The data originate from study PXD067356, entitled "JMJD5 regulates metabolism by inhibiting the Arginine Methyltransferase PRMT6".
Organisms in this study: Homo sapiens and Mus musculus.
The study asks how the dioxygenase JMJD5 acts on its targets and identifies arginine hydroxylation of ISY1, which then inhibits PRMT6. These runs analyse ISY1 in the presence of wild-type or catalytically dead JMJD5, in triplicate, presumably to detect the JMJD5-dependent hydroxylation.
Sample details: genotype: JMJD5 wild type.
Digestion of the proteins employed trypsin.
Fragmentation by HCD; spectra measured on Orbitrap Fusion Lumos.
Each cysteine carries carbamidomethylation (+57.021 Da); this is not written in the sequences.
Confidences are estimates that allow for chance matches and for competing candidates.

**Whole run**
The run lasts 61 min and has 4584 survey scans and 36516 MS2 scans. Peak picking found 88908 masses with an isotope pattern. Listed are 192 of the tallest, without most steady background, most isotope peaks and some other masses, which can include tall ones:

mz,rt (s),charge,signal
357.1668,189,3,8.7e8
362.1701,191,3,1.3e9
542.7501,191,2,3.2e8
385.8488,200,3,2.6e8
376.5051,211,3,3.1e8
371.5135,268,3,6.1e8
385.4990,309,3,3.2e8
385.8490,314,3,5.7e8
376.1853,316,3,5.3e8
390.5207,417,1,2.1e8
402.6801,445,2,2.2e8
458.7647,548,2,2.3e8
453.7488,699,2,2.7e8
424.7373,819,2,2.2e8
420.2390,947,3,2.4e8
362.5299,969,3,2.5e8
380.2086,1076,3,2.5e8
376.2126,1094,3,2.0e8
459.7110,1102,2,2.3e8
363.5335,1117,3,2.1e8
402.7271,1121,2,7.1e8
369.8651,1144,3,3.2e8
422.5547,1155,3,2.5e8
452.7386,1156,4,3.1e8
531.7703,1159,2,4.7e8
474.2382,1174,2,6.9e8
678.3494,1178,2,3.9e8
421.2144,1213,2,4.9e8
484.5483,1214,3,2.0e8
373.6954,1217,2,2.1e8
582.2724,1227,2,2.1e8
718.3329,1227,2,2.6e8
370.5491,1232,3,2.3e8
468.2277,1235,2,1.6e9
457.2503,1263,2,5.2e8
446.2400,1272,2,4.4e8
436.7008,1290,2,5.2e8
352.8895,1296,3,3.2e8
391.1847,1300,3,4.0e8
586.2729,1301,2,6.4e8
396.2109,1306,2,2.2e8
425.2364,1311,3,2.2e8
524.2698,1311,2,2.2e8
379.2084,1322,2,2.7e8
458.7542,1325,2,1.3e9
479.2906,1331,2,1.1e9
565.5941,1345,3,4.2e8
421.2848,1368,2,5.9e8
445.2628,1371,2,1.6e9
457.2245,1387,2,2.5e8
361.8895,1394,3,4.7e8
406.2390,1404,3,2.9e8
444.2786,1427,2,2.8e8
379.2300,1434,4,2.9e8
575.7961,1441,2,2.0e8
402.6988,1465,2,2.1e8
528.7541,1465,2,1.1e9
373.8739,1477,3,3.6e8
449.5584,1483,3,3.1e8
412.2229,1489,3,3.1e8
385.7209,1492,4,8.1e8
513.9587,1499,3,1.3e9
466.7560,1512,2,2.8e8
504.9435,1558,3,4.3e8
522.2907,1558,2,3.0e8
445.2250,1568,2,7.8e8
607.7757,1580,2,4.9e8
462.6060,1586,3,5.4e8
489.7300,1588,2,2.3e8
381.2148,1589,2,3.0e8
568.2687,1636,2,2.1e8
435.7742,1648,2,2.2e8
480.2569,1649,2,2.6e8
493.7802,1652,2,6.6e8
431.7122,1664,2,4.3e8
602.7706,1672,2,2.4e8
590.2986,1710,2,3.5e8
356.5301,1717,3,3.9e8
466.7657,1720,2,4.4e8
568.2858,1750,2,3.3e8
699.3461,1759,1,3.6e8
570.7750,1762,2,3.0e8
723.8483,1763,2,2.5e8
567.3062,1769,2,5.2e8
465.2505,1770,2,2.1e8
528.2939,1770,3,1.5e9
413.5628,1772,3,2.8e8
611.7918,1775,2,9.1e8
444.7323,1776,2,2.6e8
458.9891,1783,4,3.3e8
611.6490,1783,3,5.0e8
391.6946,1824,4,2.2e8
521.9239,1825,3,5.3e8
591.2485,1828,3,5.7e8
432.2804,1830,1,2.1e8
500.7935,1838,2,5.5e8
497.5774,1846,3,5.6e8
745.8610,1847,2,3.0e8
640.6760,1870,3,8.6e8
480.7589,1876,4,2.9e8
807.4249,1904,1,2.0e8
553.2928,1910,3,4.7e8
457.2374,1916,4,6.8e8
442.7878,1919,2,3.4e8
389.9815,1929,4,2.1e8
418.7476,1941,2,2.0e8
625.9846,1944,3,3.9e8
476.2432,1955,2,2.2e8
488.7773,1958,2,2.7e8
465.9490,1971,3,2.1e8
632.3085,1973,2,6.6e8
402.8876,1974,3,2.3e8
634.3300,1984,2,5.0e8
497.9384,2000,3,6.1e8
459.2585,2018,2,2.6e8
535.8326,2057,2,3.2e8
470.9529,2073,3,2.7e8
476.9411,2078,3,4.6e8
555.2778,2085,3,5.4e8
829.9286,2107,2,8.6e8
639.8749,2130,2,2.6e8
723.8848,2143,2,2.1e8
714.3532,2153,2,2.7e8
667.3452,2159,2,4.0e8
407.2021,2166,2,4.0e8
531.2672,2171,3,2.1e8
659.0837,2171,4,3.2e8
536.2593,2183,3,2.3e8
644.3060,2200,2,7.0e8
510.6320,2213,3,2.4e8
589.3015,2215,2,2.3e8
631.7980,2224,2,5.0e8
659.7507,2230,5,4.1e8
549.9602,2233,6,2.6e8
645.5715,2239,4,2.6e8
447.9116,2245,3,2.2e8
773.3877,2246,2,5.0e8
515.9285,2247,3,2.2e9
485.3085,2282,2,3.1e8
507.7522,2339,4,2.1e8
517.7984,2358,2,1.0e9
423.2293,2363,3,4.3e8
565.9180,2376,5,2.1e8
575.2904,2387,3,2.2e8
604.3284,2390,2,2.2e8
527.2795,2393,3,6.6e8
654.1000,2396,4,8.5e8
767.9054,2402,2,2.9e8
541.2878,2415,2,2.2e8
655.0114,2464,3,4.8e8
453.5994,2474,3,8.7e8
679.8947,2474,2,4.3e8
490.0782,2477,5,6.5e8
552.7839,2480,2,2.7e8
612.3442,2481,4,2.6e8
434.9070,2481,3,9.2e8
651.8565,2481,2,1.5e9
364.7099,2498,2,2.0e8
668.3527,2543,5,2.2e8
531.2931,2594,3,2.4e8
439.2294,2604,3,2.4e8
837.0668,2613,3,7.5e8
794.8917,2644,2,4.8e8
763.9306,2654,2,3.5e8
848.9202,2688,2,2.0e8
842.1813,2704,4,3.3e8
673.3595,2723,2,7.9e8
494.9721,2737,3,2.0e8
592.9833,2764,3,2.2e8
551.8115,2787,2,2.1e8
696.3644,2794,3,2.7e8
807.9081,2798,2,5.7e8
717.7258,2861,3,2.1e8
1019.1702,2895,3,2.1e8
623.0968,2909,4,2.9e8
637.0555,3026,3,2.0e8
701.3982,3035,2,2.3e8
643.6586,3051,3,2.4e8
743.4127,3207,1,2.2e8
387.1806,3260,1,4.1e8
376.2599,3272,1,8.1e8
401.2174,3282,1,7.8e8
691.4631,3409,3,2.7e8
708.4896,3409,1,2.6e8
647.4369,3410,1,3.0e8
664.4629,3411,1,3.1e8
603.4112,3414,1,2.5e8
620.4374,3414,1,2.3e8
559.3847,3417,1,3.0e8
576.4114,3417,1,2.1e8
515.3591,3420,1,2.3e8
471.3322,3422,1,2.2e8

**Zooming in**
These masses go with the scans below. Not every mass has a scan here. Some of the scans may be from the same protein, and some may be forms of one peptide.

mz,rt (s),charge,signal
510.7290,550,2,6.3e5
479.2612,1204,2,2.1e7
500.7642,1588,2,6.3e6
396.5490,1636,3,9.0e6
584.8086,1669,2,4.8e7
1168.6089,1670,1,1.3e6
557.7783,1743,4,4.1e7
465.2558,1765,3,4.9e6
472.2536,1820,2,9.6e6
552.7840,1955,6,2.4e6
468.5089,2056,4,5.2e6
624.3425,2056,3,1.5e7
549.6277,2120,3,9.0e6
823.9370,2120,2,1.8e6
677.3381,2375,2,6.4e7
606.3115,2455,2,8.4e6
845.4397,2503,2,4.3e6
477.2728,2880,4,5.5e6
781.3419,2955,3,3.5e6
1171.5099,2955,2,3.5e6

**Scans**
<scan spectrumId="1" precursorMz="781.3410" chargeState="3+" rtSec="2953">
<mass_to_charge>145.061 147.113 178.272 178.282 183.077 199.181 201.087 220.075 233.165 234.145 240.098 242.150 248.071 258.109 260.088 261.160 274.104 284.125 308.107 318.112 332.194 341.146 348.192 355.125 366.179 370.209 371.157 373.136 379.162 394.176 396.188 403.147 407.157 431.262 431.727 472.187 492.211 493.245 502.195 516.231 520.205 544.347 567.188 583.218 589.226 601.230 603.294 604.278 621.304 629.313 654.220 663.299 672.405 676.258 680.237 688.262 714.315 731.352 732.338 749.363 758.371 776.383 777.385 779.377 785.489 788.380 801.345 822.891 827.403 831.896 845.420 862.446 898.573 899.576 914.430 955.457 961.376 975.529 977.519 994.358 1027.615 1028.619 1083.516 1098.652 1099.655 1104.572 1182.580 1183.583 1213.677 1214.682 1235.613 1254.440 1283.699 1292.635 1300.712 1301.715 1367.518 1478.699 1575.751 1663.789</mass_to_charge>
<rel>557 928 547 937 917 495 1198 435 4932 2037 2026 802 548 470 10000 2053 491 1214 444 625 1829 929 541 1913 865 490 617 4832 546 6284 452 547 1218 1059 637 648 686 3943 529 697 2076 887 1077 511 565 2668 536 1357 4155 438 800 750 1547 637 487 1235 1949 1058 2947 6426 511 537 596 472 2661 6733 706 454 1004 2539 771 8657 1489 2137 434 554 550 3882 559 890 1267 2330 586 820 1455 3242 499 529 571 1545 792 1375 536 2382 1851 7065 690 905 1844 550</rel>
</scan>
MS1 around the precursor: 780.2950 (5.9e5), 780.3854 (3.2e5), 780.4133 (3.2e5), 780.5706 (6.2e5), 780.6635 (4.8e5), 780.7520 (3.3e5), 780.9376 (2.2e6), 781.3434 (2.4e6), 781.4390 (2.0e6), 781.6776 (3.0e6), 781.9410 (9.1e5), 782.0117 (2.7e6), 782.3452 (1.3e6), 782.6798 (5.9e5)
Annotation: {"y1": 147.113, "y2": 234.145, "y3": 394.176, "y4": 493.245, "y5": 621.304, "y6": 749.363, "y7": 862.446, "y7++": 431.727, "y8": 975.529, "y9": 1104.572, "y10": 1235.613, "y11": 1292.635, "y13": 1478.699, "y14": 1575.751, "y14++": 788.380, "y15++": 831.896, "b2": 201.087, "b3": 258.109, "b4": 373.136, "b5": 520.205, "b6": 680.237, "y5-H2O": 603.294, "y5-NH3": 604.278, "y6-H2O": 731.352, "y6-NH3": 732.338, "y6-H2O++": 366.179, "y7-NH3": 845.420, "y14-H2O++": 779.377, "y15-H2O++": 822.891, "b2-H2O": 183.077, "b3-H2O": 240.098, "b4-H2O": 355.125, "b5-H2O": 502.195, "a5": 492.211, "internal-SG": 145.061, "internal-CS-CO": 220.075, "internal-LQ": 242.150, "internal-CS": 248.071, "internal-SGD": 260.088, "internal-PGE": 284.125, "internal-FC": 308.107, "internal-EGM": 318.112, "internal-PGEG": 341.146, "internal-LQQ": 370.209, "internal-SPGE": 371.157, "internal-SGDF": 407.157, "internal-PGEGM": 472.187, "internal-PGEGME": 601.230}
ID: (ac)-ASGDFCSPGEGMEILQQVCSK
Probability correct: 0.99

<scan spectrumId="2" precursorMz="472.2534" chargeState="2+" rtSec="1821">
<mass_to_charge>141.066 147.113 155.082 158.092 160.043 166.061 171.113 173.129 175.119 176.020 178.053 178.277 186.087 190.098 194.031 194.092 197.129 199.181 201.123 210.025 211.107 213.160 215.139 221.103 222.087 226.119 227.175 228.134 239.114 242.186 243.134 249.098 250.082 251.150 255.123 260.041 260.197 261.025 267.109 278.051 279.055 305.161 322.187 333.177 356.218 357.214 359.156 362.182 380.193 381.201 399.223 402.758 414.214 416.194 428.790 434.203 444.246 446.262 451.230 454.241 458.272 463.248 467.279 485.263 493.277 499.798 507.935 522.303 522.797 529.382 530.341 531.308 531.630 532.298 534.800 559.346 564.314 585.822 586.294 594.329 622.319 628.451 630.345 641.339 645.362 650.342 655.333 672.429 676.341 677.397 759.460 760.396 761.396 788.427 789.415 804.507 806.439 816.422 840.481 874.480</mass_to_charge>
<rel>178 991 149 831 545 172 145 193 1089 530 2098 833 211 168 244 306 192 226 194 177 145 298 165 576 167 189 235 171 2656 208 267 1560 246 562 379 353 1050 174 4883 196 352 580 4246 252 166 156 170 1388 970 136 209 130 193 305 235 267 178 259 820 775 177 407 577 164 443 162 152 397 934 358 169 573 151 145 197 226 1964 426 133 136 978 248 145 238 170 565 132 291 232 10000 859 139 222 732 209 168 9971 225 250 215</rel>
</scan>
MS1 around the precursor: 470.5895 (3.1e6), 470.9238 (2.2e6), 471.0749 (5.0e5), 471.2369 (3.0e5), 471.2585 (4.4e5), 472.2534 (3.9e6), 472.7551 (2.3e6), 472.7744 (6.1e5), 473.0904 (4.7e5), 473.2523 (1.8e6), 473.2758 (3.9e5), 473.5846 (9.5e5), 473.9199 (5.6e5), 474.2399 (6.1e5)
Annotation: {"y1": 175.119, "y2": 322.187, "y3": 451.230, "y4": 564.314, "y5": 677.397, "y6": 806.439, "b2": 267.109, "b3": 380.193, "b4": 493.277, "b5": 622.319, "y1-NH3": 158.092, "y2-NH3": 305.161, "y3-NH3": 434.203, "y6-H2O": 788.427, "y6-NH3": 789.415, "b2-H2O": 249.098, "b3-H2O": 362.182, "a2": 239.114, "precursor-H2O++": 463.248, "internal-LI-CO": 199.181, "internal-EL-CO": 215.139, "internal-LI": 227.175, "internal-EL": 243.134, "internal-ELI": 356.218, "internal-ELIE": 485.263}
ID: HELIEFR
Probability correct: 0.99

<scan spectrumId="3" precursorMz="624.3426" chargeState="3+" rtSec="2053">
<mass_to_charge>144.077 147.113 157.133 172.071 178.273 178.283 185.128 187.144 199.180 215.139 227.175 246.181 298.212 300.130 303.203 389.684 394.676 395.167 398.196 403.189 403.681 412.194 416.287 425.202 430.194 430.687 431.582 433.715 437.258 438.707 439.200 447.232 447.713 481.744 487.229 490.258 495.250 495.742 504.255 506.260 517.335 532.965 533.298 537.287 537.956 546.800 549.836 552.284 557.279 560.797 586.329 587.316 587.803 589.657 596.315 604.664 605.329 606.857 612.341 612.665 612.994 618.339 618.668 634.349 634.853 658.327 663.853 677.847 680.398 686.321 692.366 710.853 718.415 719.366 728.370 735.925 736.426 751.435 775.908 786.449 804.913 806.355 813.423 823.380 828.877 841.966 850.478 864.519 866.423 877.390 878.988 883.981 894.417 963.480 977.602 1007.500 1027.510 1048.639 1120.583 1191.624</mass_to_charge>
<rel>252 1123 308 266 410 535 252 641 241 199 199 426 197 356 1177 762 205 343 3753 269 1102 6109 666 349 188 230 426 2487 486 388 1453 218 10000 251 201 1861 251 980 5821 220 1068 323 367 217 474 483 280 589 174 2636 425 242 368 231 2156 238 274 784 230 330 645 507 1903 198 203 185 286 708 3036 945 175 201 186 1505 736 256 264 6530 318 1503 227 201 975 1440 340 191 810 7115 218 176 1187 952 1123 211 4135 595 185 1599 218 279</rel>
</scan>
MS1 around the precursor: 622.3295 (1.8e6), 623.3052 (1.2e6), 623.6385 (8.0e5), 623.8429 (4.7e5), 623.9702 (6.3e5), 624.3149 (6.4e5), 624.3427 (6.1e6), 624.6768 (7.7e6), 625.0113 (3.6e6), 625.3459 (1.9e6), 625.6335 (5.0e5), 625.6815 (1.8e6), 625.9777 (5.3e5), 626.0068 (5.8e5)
Annotation: {"y1": 147.113, "y2": 246.181, "y3": 303.203, "y4": 416.287, "y5": 517.335, "y6": 680.398, "y7": 751.435, "y8": 864.519, "y9": 977.602, "y10": 1048.639, "y13++": 735.925, "y14++": 786.449, "y15++": 850.478, "y16++": 878.988, "y16+++": 586.329, "b2": 172.071, "b3": 300.130, "b5": 557.279, "b6": 686.321, "b7": 823.380, "b7++": 412.194, "b8": 894.417, "b8++": 447.713, "b9": 1007.500, "b9++": 504.255, "b10": 1120.583, "b10++": 560.797, "b11": 1191.624, "b11++": 596.315, "b12++": 677.847, "b13++": 728.370, "b15++": 813.423, "y15-NH3++": 841.966, "b7-NH3": 806.355, "b7-H2O++": 403.189, "b7-NH3++": 403.681, "b8-NH3": 877.390, "b8-H2O++": 438.707, "b8-NH3++": 439.200, "b9-H2O++": 495.250, "b9-NH3++": 495.742, "b10-NH3++": 552.284, "b11-H2O++": 587.316, "b11-NH3++": 587.803, "b13-H2O++": 719.366, "b14-H2O++": 775.908, "b15-NH3++": 804.913, "a2": 144.077, "a6": 658.327, "a8": 866.423, "precursor-H2O+++": 618.339, "precursor-NH3+++": 618.668, "internal-AL-CO": 157.133, "internal-AL": 185.128, "internal-TL-CO": 187.144, "internal-LL-CO": 199.180, "internal-TL": 215.139, "internal-LL": 227.175, "internal-ALL": 298.212, "y13++ M+1": 736.426}
ID: NGQTREHALLAYTLGVK
Probability correct: 0.99

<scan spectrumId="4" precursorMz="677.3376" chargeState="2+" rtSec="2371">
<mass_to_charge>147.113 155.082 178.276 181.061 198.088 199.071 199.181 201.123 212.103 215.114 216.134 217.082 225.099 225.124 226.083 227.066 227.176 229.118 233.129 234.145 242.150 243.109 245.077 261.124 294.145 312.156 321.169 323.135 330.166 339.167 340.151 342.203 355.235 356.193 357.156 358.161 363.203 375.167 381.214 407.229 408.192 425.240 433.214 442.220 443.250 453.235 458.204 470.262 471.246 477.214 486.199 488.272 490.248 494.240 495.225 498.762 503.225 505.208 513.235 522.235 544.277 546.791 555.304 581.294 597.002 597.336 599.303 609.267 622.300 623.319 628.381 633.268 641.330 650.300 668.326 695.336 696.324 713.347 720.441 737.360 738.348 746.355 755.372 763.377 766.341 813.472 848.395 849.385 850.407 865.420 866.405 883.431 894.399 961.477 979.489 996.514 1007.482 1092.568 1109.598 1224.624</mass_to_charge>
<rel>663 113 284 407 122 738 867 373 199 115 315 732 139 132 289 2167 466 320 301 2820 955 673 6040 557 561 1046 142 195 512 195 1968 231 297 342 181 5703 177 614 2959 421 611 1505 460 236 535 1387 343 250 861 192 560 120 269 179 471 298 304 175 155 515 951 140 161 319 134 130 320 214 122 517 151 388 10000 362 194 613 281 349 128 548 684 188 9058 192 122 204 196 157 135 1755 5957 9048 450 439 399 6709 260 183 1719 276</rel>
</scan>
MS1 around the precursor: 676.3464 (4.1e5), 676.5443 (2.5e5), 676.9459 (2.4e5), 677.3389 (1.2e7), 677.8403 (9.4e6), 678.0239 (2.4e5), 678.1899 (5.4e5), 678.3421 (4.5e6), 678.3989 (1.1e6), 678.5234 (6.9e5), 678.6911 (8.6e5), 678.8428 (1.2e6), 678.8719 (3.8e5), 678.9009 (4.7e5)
Annotation: {"y1": 147.113, "y2": 234.145, "y3": 381.214, "y4": 544.277, "y5": 641.330, "y5++": 321.169, "y6": 755.372, "y7": 883.431, "y7++": 442.220, "y8": 996.514, "y8++": 498.762, "y9": 1109.598, "y9++": 555.304, "y10": 1224.624, "b2": 245.077, "b3": 358.161, "b4": 471.246, "b5": 599.303, "b6": 713.347, "y2-H2O": 216.134, "y3-H2O": 363.203, "y5-H2O": 623.319, "y6-H2O": 737.360, "y6-NH3": 738.348, "y7-H2O": 865.420, "y7-NH3": 866.405, "y7-H2O++": 433.214, "y8-NH3": 979.489, "y8-NH3++": 490.248, "y9-NH3": 1092.568, "y9-NH3++": 546.791, "b2-H2O": 227.066, "b3-H2O": 340.151, "b4-H2O": 453.235, "b5-H2O": 581.294, "b6-H2O": 695.336, "b6-NH3": 696.324, "a2": 217.082, "a3": 330.166, "a4": 443.250, "internal-LL-CO": 199.181, "internal-DL-CO": 201.123, "internal-NP": 212.103, "internal-QN-CO": 215.114, "internal-LL": 227.176, "internal-DL": 229.118, "internal-PY-CO": 233.129, "internal-LQ": 242.150, "internal-QN": 243.109, "internal-PY": 261.124, "internal-DLL": 342.203, "internal-LLQ": 355.235, "internal-LQN": 356.193, "internal-NPY": 375.167, "internal-PYF": 408.192, "internal-DLLQ": 470.262, "internal-PYFS": 495.225, "internal-QNPY": 503.225, "internal-NPYF": 522.235}
ID: EDLLQNPYFSK
Probability correct: 0.99

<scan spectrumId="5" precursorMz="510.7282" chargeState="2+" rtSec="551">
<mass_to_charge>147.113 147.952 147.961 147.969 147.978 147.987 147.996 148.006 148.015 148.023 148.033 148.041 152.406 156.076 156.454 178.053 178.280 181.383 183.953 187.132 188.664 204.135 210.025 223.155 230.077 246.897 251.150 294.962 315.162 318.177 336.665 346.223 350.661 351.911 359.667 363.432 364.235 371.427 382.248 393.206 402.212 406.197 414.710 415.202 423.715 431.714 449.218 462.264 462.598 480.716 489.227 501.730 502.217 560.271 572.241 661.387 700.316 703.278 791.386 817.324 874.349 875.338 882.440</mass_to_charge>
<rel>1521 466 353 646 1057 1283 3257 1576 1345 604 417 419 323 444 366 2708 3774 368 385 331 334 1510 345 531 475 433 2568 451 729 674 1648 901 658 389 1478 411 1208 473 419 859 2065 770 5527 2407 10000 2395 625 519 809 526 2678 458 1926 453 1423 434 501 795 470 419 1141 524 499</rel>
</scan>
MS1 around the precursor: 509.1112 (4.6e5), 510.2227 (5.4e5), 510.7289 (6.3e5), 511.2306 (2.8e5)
Annotation: {"y1": 147.113, "y2": 204.135, "y3": 318.177, "y4": 449.218, "y7": 791.386, "y8++": 431.714, "b2": 230.077, "b5": 572.241, "b6": 703.278, "b7": 817.324, "b8": 874.349, "precursor-H2O++": 501.730, "precursor-NH3++": 502.217}
ID: (carb)-DAARDMNGK
Probability correct: 0.85
Alternatives: another sequence or form - 0.15

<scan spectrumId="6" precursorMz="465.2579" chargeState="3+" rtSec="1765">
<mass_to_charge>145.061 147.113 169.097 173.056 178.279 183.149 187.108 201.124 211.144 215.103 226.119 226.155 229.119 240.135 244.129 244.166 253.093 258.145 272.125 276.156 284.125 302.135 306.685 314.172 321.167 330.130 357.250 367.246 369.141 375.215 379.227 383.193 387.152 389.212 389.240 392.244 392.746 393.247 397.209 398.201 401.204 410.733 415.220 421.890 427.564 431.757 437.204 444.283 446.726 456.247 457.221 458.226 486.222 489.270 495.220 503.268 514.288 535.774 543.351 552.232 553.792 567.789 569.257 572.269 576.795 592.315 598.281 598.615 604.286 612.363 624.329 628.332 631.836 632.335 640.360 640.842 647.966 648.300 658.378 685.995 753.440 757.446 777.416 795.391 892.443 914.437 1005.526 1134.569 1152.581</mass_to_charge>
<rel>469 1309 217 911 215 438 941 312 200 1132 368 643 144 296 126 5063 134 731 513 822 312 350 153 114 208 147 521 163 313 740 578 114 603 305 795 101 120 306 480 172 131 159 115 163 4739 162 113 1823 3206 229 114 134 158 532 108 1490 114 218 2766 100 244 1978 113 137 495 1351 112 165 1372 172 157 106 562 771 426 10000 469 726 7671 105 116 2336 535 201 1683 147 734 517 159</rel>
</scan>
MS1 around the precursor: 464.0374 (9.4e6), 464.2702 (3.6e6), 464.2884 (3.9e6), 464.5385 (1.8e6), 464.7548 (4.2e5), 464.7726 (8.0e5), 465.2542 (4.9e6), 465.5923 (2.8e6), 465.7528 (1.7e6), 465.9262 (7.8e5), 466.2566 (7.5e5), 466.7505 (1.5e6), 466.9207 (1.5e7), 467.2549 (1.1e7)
Annotation: {"y1": 147.113, "y2": 276.156, "y3": 389.240, "y5++": 321.167, "y7": 914.437, "y8++": 535.774, "y9++": 592.315, "y10++": 640.842, "y10+++": 427.564, "b2": 211.144, "b6": 753.440, "b8": 1005.526, "b8++": 503.268, "b10++": 624.329, "y2-H2O": 258.145, "y10-H2O++": 631.836, "y10-NH3++": 632.335, "a2": 183.149, "internal-PIR": 367.246, "internal-HDIE": 495.220, "internal-PIRSW": 640.360, "internal-PIRSWH": 777.416}
ID: IPIRSWHDIEK
Probability correct: 0.99

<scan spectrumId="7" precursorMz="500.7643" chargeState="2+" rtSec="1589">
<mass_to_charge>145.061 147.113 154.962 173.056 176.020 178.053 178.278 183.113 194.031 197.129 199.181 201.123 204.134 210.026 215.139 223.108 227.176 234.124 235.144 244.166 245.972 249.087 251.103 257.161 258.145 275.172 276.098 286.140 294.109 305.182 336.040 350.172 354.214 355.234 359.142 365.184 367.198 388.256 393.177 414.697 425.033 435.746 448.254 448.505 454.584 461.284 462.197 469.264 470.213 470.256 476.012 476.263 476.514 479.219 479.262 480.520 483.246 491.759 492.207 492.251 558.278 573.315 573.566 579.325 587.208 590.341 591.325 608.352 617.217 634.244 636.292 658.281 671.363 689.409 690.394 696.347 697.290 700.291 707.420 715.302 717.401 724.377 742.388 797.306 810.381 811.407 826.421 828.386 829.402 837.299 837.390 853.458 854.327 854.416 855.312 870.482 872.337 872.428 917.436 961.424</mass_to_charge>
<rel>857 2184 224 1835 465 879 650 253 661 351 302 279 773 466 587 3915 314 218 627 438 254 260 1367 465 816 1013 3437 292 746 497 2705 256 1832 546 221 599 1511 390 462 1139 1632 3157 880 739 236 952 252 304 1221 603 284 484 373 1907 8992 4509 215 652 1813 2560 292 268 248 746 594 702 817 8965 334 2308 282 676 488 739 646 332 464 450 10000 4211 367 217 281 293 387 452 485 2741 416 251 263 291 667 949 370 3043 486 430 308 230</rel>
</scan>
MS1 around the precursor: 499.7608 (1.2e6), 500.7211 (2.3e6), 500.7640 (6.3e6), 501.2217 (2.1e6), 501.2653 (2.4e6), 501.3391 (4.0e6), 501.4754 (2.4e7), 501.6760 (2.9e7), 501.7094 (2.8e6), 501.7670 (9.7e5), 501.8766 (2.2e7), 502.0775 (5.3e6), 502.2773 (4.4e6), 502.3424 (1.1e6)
Annotation: {"y1": 147.113, "y3": 305.182, "y4": 461.284, "y5": 608.352, "y6": 707.420, "y6++": 354.214, "y7": 870.482, "y7++": 435.746, "b2": 294.109, "b3": 393.177, "b5": 696.347, "b7": 854.416, "y5-H2O": 590.341, "y5-NH3": 591.325, "y6-H2O": 689.409, "y6-NH3": 690.394, "y7-NH3": 853.458, "b2-H2O": 276.098, "b7-NH3": 837.390, "a3": 365.184, "a7": 826.421, "precursor-H2O++": 491.759, "precursor-NH3++": 492.251}
ID: (carb)-SYVFRGTK
Probability correct: 0.90

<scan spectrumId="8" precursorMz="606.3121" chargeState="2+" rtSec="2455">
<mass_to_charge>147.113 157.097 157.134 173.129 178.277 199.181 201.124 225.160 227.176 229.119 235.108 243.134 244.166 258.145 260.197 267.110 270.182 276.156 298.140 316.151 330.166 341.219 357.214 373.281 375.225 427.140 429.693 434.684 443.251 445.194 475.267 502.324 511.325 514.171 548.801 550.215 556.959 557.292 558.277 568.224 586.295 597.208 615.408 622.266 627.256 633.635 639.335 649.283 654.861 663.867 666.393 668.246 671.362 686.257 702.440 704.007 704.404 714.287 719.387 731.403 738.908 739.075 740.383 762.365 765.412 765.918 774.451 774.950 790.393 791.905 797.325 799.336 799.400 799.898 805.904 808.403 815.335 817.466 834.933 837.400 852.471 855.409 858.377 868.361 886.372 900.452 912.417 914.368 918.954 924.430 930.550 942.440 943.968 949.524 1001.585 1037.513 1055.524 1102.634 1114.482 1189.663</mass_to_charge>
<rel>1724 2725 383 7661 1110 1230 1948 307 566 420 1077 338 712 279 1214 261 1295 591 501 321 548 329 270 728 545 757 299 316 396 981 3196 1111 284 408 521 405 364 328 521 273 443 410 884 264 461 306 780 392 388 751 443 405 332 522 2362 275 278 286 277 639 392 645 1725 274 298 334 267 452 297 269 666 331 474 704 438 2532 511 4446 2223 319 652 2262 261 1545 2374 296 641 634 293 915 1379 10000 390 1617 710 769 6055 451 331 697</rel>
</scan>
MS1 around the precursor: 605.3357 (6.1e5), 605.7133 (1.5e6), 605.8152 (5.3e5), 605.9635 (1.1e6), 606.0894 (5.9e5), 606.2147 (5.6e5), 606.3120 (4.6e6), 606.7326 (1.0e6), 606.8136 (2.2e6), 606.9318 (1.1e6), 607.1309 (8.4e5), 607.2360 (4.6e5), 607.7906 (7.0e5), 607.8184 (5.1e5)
Annotation: {"y1": 147.113, "y2": 276.156, "y3": 375.225, "y5": 639.335, "y6": 740.383, "y7": 855.409, "y8": 942.440, "y9": 1055.524, "b1": 157.097, "b2": 270.182, "b3": 357.214, "b7": 837.400, "y2-H2O": 258.145, "y8-H2O": 924.430, "y9-H2O": 1037.513, "internal-LSD-H2O": 298.140, "internal-LSD": 316.151, "internal-TVE": 330.166}
ID: (carb)-ILSDTYTVEK
Probability correct: 0.80
Alternatives: another sequence or form - 0.20

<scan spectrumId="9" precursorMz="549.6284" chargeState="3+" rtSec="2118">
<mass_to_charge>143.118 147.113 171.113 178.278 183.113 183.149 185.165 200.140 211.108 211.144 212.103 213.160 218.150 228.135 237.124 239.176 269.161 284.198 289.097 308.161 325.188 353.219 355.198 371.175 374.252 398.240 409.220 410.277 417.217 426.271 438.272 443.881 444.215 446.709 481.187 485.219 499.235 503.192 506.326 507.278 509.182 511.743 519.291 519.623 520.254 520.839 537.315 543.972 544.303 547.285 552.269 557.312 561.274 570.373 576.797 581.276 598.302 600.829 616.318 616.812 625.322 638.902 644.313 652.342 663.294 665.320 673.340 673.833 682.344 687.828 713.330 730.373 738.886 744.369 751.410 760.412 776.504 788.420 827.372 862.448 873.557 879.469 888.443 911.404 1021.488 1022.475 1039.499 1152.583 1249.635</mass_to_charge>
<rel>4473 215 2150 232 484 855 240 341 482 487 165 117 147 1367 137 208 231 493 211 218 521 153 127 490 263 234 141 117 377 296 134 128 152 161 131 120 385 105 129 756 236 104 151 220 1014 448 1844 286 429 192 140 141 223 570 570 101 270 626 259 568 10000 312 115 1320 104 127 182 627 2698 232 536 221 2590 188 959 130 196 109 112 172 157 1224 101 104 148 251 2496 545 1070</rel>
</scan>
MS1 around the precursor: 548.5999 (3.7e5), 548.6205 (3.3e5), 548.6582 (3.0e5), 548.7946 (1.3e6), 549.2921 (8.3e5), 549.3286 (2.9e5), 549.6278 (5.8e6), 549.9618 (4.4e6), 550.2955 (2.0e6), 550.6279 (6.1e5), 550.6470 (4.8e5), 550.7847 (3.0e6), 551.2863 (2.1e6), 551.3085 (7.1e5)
Annotation: {"y1": 147.113, "y2": 218.150, "y3": 374.252, "y4": 537.315, "y4++": 269.161, "y5": 652.342, "y6": 751.410, "y7": 879.469, "y8": 1039.499, "y8++": 520.254, "y9": 1152.583, "y9++": 576.797, "y10": 1249.635, "y10++": 625.322, "y11++": 682.344, "y12++": 738.886, "y13++": 788.420, "b2": 171.113, "b3": 284.198, "b4": 398.240, "y2-H2O": 200.140, "y7-NH3": 862.448, "y8-H2O": 1021.488, "y8-NH3": 1022.475, "y8-NH3++": 511.743, "y10-H2O++": 616.318, "y10-NH3++": 616.812, "y11-H2O++": 673.340, "y11-NH3++": 673.833, "y12-NH3++": 730.373, "a2": 143.118, "internal-PL-CO": 183.149, "internal-VL-CO": 185.165, "internal-PL": 211.144, "internal-NP": 212.103, "internal-VL": 213.160, "internal-LN": 228.135, "internal-CQ": 289.097, "internal-LNP": 325.188, "internal-PLC": 371.175, "internal-LNPL": 438.272, "internal-NPLC": 485.219, "internal-PLCQ": 499.235, "internal-CQVD": 503.192, "internal-PLCQV": 598.302, "internal-PLCQVD": 713.330}
ID: AVLNPLCQVDYRAK
Probability correct: 0.99

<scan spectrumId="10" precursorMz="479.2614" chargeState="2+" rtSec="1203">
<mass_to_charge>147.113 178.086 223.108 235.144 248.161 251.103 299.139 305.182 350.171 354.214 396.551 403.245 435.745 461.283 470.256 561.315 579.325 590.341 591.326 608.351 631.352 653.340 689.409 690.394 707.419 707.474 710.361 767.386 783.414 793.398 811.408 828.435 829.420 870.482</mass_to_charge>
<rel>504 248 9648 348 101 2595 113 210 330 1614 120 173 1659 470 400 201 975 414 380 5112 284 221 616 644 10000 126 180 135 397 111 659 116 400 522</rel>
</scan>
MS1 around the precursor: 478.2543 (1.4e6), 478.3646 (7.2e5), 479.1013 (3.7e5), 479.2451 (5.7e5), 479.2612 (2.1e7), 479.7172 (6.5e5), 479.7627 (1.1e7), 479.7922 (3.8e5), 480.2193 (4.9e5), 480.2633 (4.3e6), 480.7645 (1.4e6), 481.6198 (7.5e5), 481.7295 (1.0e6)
Relative to scan 7, the neutral mass is about 43.01 Da lighter. Recurring here: that scan's y1, y3, y4, y5, y6, y6++, y7 and y7++. Moved by the same mass: that scan's b2 to 251.103, b3 to 350.171, b5 to 653.340, b7 to 811.408.
Annotation: {"y1": 147.113, "y2": 248.161, "y3": 305.182, "y4": 461.283, "y5": 608.351, "y6": 707.419, "y6++": 354.214, "y7": 870.482, "y7++": 435.745, "b2": 251.103, "b3": 350.171, "b5": 653.340, "b6": 710.361, "b7": 811.408, "y5-H2O": 590.341, "y5-NH3": 591.326, "y6-H2O": 689.409, "y6-NH3": 690.394, "b7-H2O": 793.398, "a2": 223.108, "a7": 783.414, "precursor-H2O++": 470.256, "internal-VFR": 403.245}
ID: SYVFRGTK
Probability correct: 0.99

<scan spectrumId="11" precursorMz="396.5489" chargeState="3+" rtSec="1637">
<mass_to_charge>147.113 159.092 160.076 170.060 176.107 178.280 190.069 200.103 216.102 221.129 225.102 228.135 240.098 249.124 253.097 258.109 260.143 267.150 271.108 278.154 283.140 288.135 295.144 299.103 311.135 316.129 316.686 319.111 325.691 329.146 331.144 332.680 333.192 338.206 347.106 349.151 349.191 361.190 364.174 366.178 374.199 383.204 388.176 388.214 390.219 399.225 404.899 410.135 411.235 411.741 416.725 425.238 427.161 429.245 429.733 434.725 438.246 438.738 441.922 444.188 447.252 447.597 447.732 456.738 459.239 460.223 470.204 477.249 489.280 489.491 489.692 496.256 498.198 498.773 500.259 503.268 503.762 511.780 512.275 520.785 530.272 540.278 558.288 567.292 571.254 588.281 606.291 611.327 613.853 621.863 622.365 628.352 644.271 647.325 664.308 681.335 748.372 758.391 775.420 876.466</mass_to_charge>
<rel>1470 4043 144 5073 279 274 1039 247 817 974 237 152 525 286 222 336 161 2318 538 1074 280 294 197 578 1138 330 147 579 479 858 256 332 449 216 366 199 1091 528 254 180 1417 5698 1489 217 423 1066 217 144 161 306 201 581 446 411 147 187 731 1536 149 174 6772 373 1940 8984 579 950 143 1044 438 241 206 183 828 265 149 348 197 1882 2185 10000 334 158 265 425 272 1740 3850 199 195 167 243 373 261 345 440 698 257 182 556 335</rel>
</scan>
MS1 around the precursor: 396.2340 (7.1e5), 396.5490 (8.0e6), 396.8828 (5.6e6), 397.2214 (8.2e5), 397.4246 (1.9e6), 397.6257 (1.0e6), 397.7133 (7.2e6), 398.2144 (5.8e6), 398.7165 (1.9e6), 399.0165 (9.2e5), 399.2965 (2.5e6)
Annotation: no assignments
ID: unassigned

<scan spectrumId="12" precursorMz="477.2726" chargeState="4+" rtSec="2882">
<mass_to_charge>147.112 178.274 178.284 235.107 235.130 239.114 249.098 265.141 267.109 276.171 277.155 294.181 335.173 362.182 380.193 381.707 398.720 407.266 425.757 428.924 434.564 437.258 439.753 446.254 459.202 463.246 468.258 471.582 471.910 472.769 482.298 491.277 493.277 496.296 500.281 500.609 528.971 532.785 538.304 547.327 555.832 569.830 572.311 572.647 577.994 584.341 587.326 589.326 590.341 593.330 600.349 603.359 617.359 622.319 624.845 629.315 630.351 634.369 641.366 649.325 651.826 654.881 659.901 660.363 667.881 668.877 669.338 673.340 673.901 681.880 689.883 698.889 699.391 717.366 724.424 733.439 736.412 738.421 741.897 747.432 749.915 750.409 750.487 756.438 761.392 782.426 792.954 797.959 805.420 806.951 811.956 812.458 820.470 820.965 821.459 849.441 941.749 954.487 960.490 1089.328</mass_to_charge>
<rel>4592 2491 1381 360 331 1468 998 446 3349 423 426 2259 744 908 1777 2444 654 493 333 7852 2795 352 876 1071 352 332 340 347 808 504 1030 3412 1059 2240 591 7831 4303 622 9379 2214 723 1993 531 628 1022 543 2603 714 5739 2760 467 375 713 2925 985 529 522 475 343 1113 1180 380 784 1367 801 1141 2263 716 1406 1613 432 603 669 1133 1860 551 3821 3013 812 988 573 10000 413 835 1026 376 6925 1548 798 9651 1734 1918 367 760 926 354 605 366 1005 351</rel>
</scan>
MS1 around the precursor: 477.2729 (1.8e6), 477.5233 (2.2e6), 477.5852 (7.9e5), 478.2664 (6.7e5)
Relative to scan 2, the neutral mass is about 962.57 Da heavier. Recurring here: that scan's b2, b3, b4 and b5.
Annotation: {"y1": 147.112, "y2": 294.181, "y3": 407.266, "y5": 641.366, "y10+++": 428.924, "y13+++": 547.327, "y14+++": 590.341, "b2": 267.109, "b3": 380.193, "b4": 493.277, "b5": 622.319, "b7++": 463.246, "b11++": 668.877, "b11+++": 446.254, "b12++": 750.409, "b12+++": 500.609, "b13++": 806.951, "b13+++": 538.304, "b14+++": 587.326, "y2-H2O": 276.171, "y2-NH3": 277.155, "y10-NH3++": 634.369, "y11-NH3++": 698.889, "b2-H2O": 249.098, "b3-H2O": 362.182, "b8-NH3++": 532.785, "b9-NH3++": 589.326, "b10-NH3++": 624.845, "b11-NH3++": 660.363, "b12-NH3++": 741.897, "a2": 239.114, "precursor-H2O++++": 472.769, "internal-AY": 235.107, "y11-NH3++ M+1": 699.391}
ID: HELIEFRRIAAYLFK
Probability correct: 0.99

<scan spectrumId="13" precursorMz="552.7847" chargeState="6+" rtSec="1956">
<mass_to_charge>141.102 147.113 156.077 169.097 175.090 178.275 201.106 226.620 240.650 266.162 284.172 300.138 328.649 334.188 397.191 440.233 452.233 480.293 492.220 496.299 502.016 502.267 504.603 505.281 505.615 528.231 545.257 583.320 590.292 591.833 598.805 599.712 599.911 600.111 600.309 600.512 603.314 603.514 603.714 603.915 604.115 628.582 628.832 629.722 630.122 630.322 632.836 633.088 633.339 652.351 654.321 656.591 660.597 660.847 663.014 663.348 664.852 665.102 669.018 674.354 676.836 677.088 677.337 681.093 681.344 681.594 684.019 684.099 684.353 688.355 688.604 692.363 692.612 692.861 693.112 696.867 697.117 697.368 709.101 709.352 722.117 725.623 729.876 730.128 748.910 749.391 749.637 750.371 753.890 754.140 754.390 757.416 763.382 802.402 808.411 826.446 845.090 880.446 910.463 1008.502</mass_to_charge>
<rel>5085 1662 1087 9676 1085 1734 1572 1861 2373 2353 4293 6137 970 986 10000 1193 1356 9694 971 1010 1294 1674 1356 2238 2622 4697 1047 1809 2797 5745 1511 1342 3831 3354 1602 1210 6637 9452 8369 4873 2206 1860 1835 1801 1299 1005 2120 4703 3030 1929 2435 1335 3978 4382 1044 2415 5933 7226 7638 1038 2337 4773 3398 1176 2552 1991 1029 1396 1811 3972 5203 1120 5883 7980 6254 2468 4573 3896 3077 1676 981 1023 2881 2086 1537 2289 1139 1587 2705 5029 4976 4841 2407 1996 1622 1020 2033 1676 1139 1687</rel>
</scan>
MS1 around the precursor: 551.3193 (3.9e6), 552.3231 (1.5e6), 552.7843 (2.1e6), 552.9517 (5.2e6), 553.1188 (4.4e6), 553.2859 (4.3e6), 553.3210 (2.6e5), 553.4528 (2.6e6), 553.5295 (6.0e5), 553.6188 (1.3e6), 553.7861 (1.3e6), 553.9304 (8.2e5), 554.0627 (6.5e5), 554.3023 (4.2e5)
Annotation: {"y1": 147.113, "y2": 284.172, "y4": 480.293, "y4++": 240.650, "y13++": 757.416, "y13+++": 505.281, "y17+++": 669.018, "b2": 169.097, "b3": 300.138, "b4": 397.191, "b5": 528.231, "b11++": 590.292, "b12++": 654.321, "y2-H2O": 266.162, "y13-NH3++": 748.910, "a2": 141.102, "internal-PVH": 334.188, "internal-PQEH": 492.220, "y13+++ M+1": 505.615}
ID: PAMPMQQARPAQPQEHPFASSRFLQPVHK
Probability correct: 0.90

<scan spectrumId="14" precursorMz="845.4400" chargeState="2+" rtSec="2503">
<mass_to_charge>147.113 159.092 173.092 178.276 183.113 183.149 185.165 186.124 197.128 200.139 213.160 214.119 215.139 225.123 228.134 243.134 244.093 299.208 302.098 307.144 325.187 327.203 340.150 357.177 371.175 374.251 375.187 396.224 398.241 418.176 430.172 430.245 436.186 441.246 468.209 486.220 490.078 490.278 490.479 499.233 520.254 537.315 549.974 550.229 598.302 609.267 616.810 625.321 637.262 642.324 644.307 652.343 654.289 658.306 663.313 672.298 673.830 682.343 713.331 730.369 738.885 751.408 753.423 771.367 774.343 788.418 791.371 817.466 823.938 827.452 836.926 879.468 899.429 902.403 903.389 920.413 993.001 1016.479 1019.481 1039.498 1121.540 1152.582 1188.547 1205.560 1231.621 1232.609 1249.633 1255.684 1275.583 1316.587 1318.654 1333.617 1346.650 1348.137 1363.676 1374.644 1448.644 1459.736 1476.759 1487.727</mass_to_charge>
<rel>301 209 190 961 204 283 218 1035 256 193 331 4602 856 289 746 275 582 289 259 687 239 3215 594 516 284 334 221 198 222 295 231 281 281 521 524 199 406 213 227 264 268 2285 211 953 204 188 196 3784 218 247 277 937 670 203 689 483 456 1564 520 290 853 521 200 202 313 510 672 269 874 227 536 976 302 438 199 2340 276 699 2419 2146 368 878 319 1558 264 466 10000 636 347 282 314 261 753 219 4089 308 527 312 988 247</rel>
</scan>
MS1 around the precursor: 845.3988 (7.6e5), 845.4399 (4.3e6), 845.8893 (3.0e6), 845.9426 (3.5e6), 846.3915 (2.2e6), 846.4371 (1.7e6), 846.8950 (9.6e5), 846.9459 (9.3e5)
Relative to scan 9, this peptide measures about 43.00 Da heavier. The peaks in common include that scan's y8, y8++, y9, y10, y10++, y11++, y12++ and y13++. Moved by the same mass: scan 9's b2 to 214.119, b3 to 327.203, b4 to 441.246.
Annotation: {"y1": 147.113, "y3": 374.251, "y4": 537.315, "y5": 652.343, "y6": 751.408, "y7": 879.468, "y8": 1039.498, "y8++": 520.254, "y9": 1152.582, "y10": 1249.633, "y10++": 625.321, "y11": 1363.676, "y11++": 682.343, "y12": 1476.759, "y12++": 738.885, "y13++": 788.418, "b2": 214.119, "b3": 327.203, "b4": 441.246, "y2-H2O": 200.139, "y10-H2O": 1231.621, "y10-NH3": 1232.609, "y10-NH3++": 616.810, "y11-NH3": 1346.650, "y11-NH3++": 673.830, "y12-NH3": 1459.736, "y12-NH3++": 730.369, "a2": 186.124, "a3": 299.208, "precursor-NH3++": 836.926, "internal-VL-CO": 185.165, "internal-VL": 213.160, "internal-LN": 228.134, "internal-LNP": 325.187, "internal-PLC": 371.175, "internal-PLCQ": 499.233, "internal-PLCQV": 598.302, "internal-PLCQVD": 713.331}
ID: (carb)-AVLNPLCQVDYRAK
Probability correct: 0.90

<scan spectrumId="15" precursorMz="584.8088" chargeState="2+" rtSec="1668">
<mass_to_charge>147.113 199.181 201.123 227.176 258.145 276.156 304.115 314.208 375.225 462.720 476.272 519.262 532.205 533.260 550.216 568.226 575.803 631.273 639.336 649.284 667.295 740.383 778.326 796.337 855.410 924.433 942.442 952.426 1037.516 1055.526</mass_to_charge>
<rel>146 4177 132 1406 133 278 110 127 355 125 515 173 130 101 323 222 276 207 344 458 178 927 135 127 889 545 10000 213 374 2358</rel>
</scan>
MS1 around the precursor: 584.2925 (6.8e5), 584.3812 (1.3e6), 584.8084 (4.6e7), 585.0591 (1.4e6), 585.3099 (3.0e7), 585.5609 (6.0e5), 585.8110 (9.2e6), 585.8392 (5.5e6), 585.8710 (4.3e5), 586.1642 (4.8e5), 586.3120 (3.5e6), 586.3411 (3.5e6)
Annotation: {"y1": 147.113, "y2": 276.156, "y3": 375.225, "y4": 476.272, "y5": 639.336, "y6": 740.383, "y7": 855.410, "y8": 942.442, "y9": 1055.526, "b2": 227.176, "b3": 314.208, "y2-H2O": 258.145, "y8-H2O": 924.433, "y8-H2O++": 462.720, "y9-H2O": 1037.516, "y9-H2O++": 519.262, "a2": 199.181, "precursor-H2O++": 575.803, "internal-LS": 201.123, "internal-SDT": 304.115}
ID: ILSDTYTVEK
Probability correct: 0.99

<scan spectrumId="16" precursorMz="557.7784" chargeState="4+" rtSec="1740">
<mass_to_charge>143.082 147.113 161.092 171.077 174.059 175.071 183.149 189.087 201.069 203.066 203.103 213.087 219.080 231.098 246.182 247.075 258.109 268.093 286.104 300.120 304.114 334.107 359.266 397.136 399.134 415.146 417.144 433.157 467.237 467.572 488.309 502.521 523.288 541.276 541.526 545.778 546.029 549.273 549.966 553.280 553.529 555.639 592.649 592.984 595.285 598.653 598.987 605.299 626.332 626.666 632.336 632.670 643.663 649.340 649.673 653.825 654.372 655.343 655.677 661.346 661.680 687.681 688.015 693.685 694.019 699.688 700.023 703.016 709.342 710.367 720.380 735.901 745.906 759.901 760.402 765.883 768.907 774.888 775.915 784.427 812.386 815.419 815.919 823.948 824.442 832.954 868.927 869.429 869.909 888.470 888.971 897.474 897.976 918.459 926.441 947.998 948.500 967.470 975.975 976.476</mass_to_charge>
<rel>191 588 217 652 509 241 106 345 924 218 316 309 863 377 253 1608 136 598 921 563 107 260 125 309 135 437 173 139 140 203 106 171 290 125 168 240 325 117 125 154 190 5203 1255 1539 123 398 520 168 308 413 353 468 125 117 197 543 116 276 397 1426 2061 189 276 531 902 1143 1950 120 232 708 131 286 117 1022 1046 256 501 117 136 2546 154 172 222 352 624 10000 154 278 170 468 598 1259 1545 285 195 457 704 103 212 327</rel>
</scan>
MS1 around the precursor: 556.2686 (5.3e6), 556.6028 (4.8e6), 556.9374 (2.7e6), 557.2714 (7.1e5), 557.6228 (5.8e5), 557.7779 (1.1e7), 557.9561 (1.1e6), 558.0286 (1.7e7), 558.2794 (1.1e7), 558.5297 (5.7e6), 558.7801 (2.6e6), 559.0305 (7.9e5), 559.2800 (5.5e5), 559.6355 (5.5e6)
Annotation: {"y1": 147.113, "y2": 246.182, "y3": 359.266, "y4": 488.309, "y10++": 654.372, "y11++": 735.901, "y12++": 784.427, "y12+++": 523.288, "y13++": 832.954, "y13+++": 555.639, "y14++": 897.474, "y14+++": 598.653, "y15++": 947.998, "y15+++": 632.336, "y16+++": 661.346, "y17+++": 699.688, "b2": 247.075, "b3": 334.107, "y12-NH3++": 775.915, "y13-H2O++": 823.948, "y13-NH3++": 824.442, "y14-H2O++": 888.470, "y14-NH3++": 888.971, "b4-H2O": 417.144, "a2": 219.080, "precursor-H2O++++": 553.280, "internal-ST-CO": 161.092, "internal-ST-H2O": 171.077, "internal-DS-CO": 175.071, "internal-ST": 189.087, "internal-DS": 203.066, "internal-TE-CO": 203.103, "internal-TE-H2O": 213.087, "internal-TE": 231.098, "internal-DST-H2O": 286.104, "internal-DST": 304.114, "internal-DSTE": 433.157, "precursor-H2O++++ M+1": 553.529, "y14+++ M+1": 598.987, "y15+++ M+1": 632.670, "y16+++ M+1": 661.680, "y17+++ M+1": 700.023, "y14++ M+1": 897.976, "y15++ M+1": 948.500}
ID: MDSTEPPYSQK(me2)RYEEIVK
Probability correct: 0.55
Alternatives: MDSTEPPYSQKR(me2)YEEIVK - 0.30; another sequence or form - 0.15

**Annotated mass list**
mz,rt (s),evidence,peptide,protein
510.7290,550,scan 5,(carb)-DAARDMNGK,RBMX (or a close relative)
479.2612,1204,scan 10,SYVFRGTK,SEC23B (or a close relative)
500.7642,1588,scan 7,(carb)-SYVFRGTK,SEC23B (or a close relative)
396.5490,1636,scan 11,unlabelled,-
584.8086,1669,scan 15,ILSDTYTVEK,HAUS4
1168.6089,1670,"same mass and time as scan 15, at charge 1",ILSDTYTVEK,HAUS4
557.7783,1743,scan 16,MDSTEPPYSQK(me2)RYEEIVK (site uncertain),EEF1A1 (or a close relative)
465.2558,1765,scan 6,IPIRSWHDIEK,SEC23B
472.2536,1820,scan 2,HELIEFR,CLTC
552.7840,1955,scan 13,PAMPMQQARPAQPQEHPFASSRFLQPVHK,SEC23B
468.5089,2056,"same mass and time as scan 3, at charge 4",NGQTREHALLAYTLGVK,EEF1A1 (or a close relative)
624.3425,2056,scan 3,NGQTREHALLAYTLGVK,EEF1A1 (or a close relative)
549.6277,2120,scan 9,AVLNPLCQVDYRAK,SEC23B (or a close relative)
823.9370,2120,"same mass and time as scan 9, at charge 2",AVLNPLCQVDYRAK,SEC23B (or a close relative)
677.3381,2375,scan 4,EDLLQNPYFSK,HAUS4
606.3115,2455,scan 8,(carb)-ILSDTYTVEK (uncertain),"HAUS4, if the peptide is right"
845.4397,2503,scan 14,(carb)-AVLNPLCQVDYRAK,SEC23B (or a close relative)
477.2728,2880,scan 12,HELIEFRRIAAYLFK,CLTC
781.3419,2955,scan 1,(ac)-ASGDFCSPGEGMEILQQVCSK,HAUS4
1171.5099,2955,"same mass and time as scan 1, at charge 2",(ac)-ASGDFCSPGEGMEILQQVCSK,HAUS4

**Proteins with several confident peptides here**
- Scans 1, 4 and 15: 3 peptides of HAUS augmin-like complex subunit 4 (HAUS4, Q9H6D7). These scans cover residues 2-22, 32-42 and 286-295 of its 363 residues. Scan 8 may belong here too.
- Scans 2 and 12: 2 peptides of Clathrin heavy chain 1 (CLTC, Q00610). These scans cover residues 1502-1516 of its 1675 residues.
- Scans 3 and 16: 2 peptides of Elongation factor 1-alpha 1 (EEF1A1, P68104). These scans cover residues 130-146 and 155-172 of its 462 residues. Each could also come from a close relative.
- Scans 6, 7, 9, 10, 13 and 14: 4 peptides of Protein transport protein Sec23B (SEC23B, Q15437). These scans cover residues 68-81, 186-193, 209-237 and 310-320 of its 767 residues. 2 of the peptides could also come from a close relative.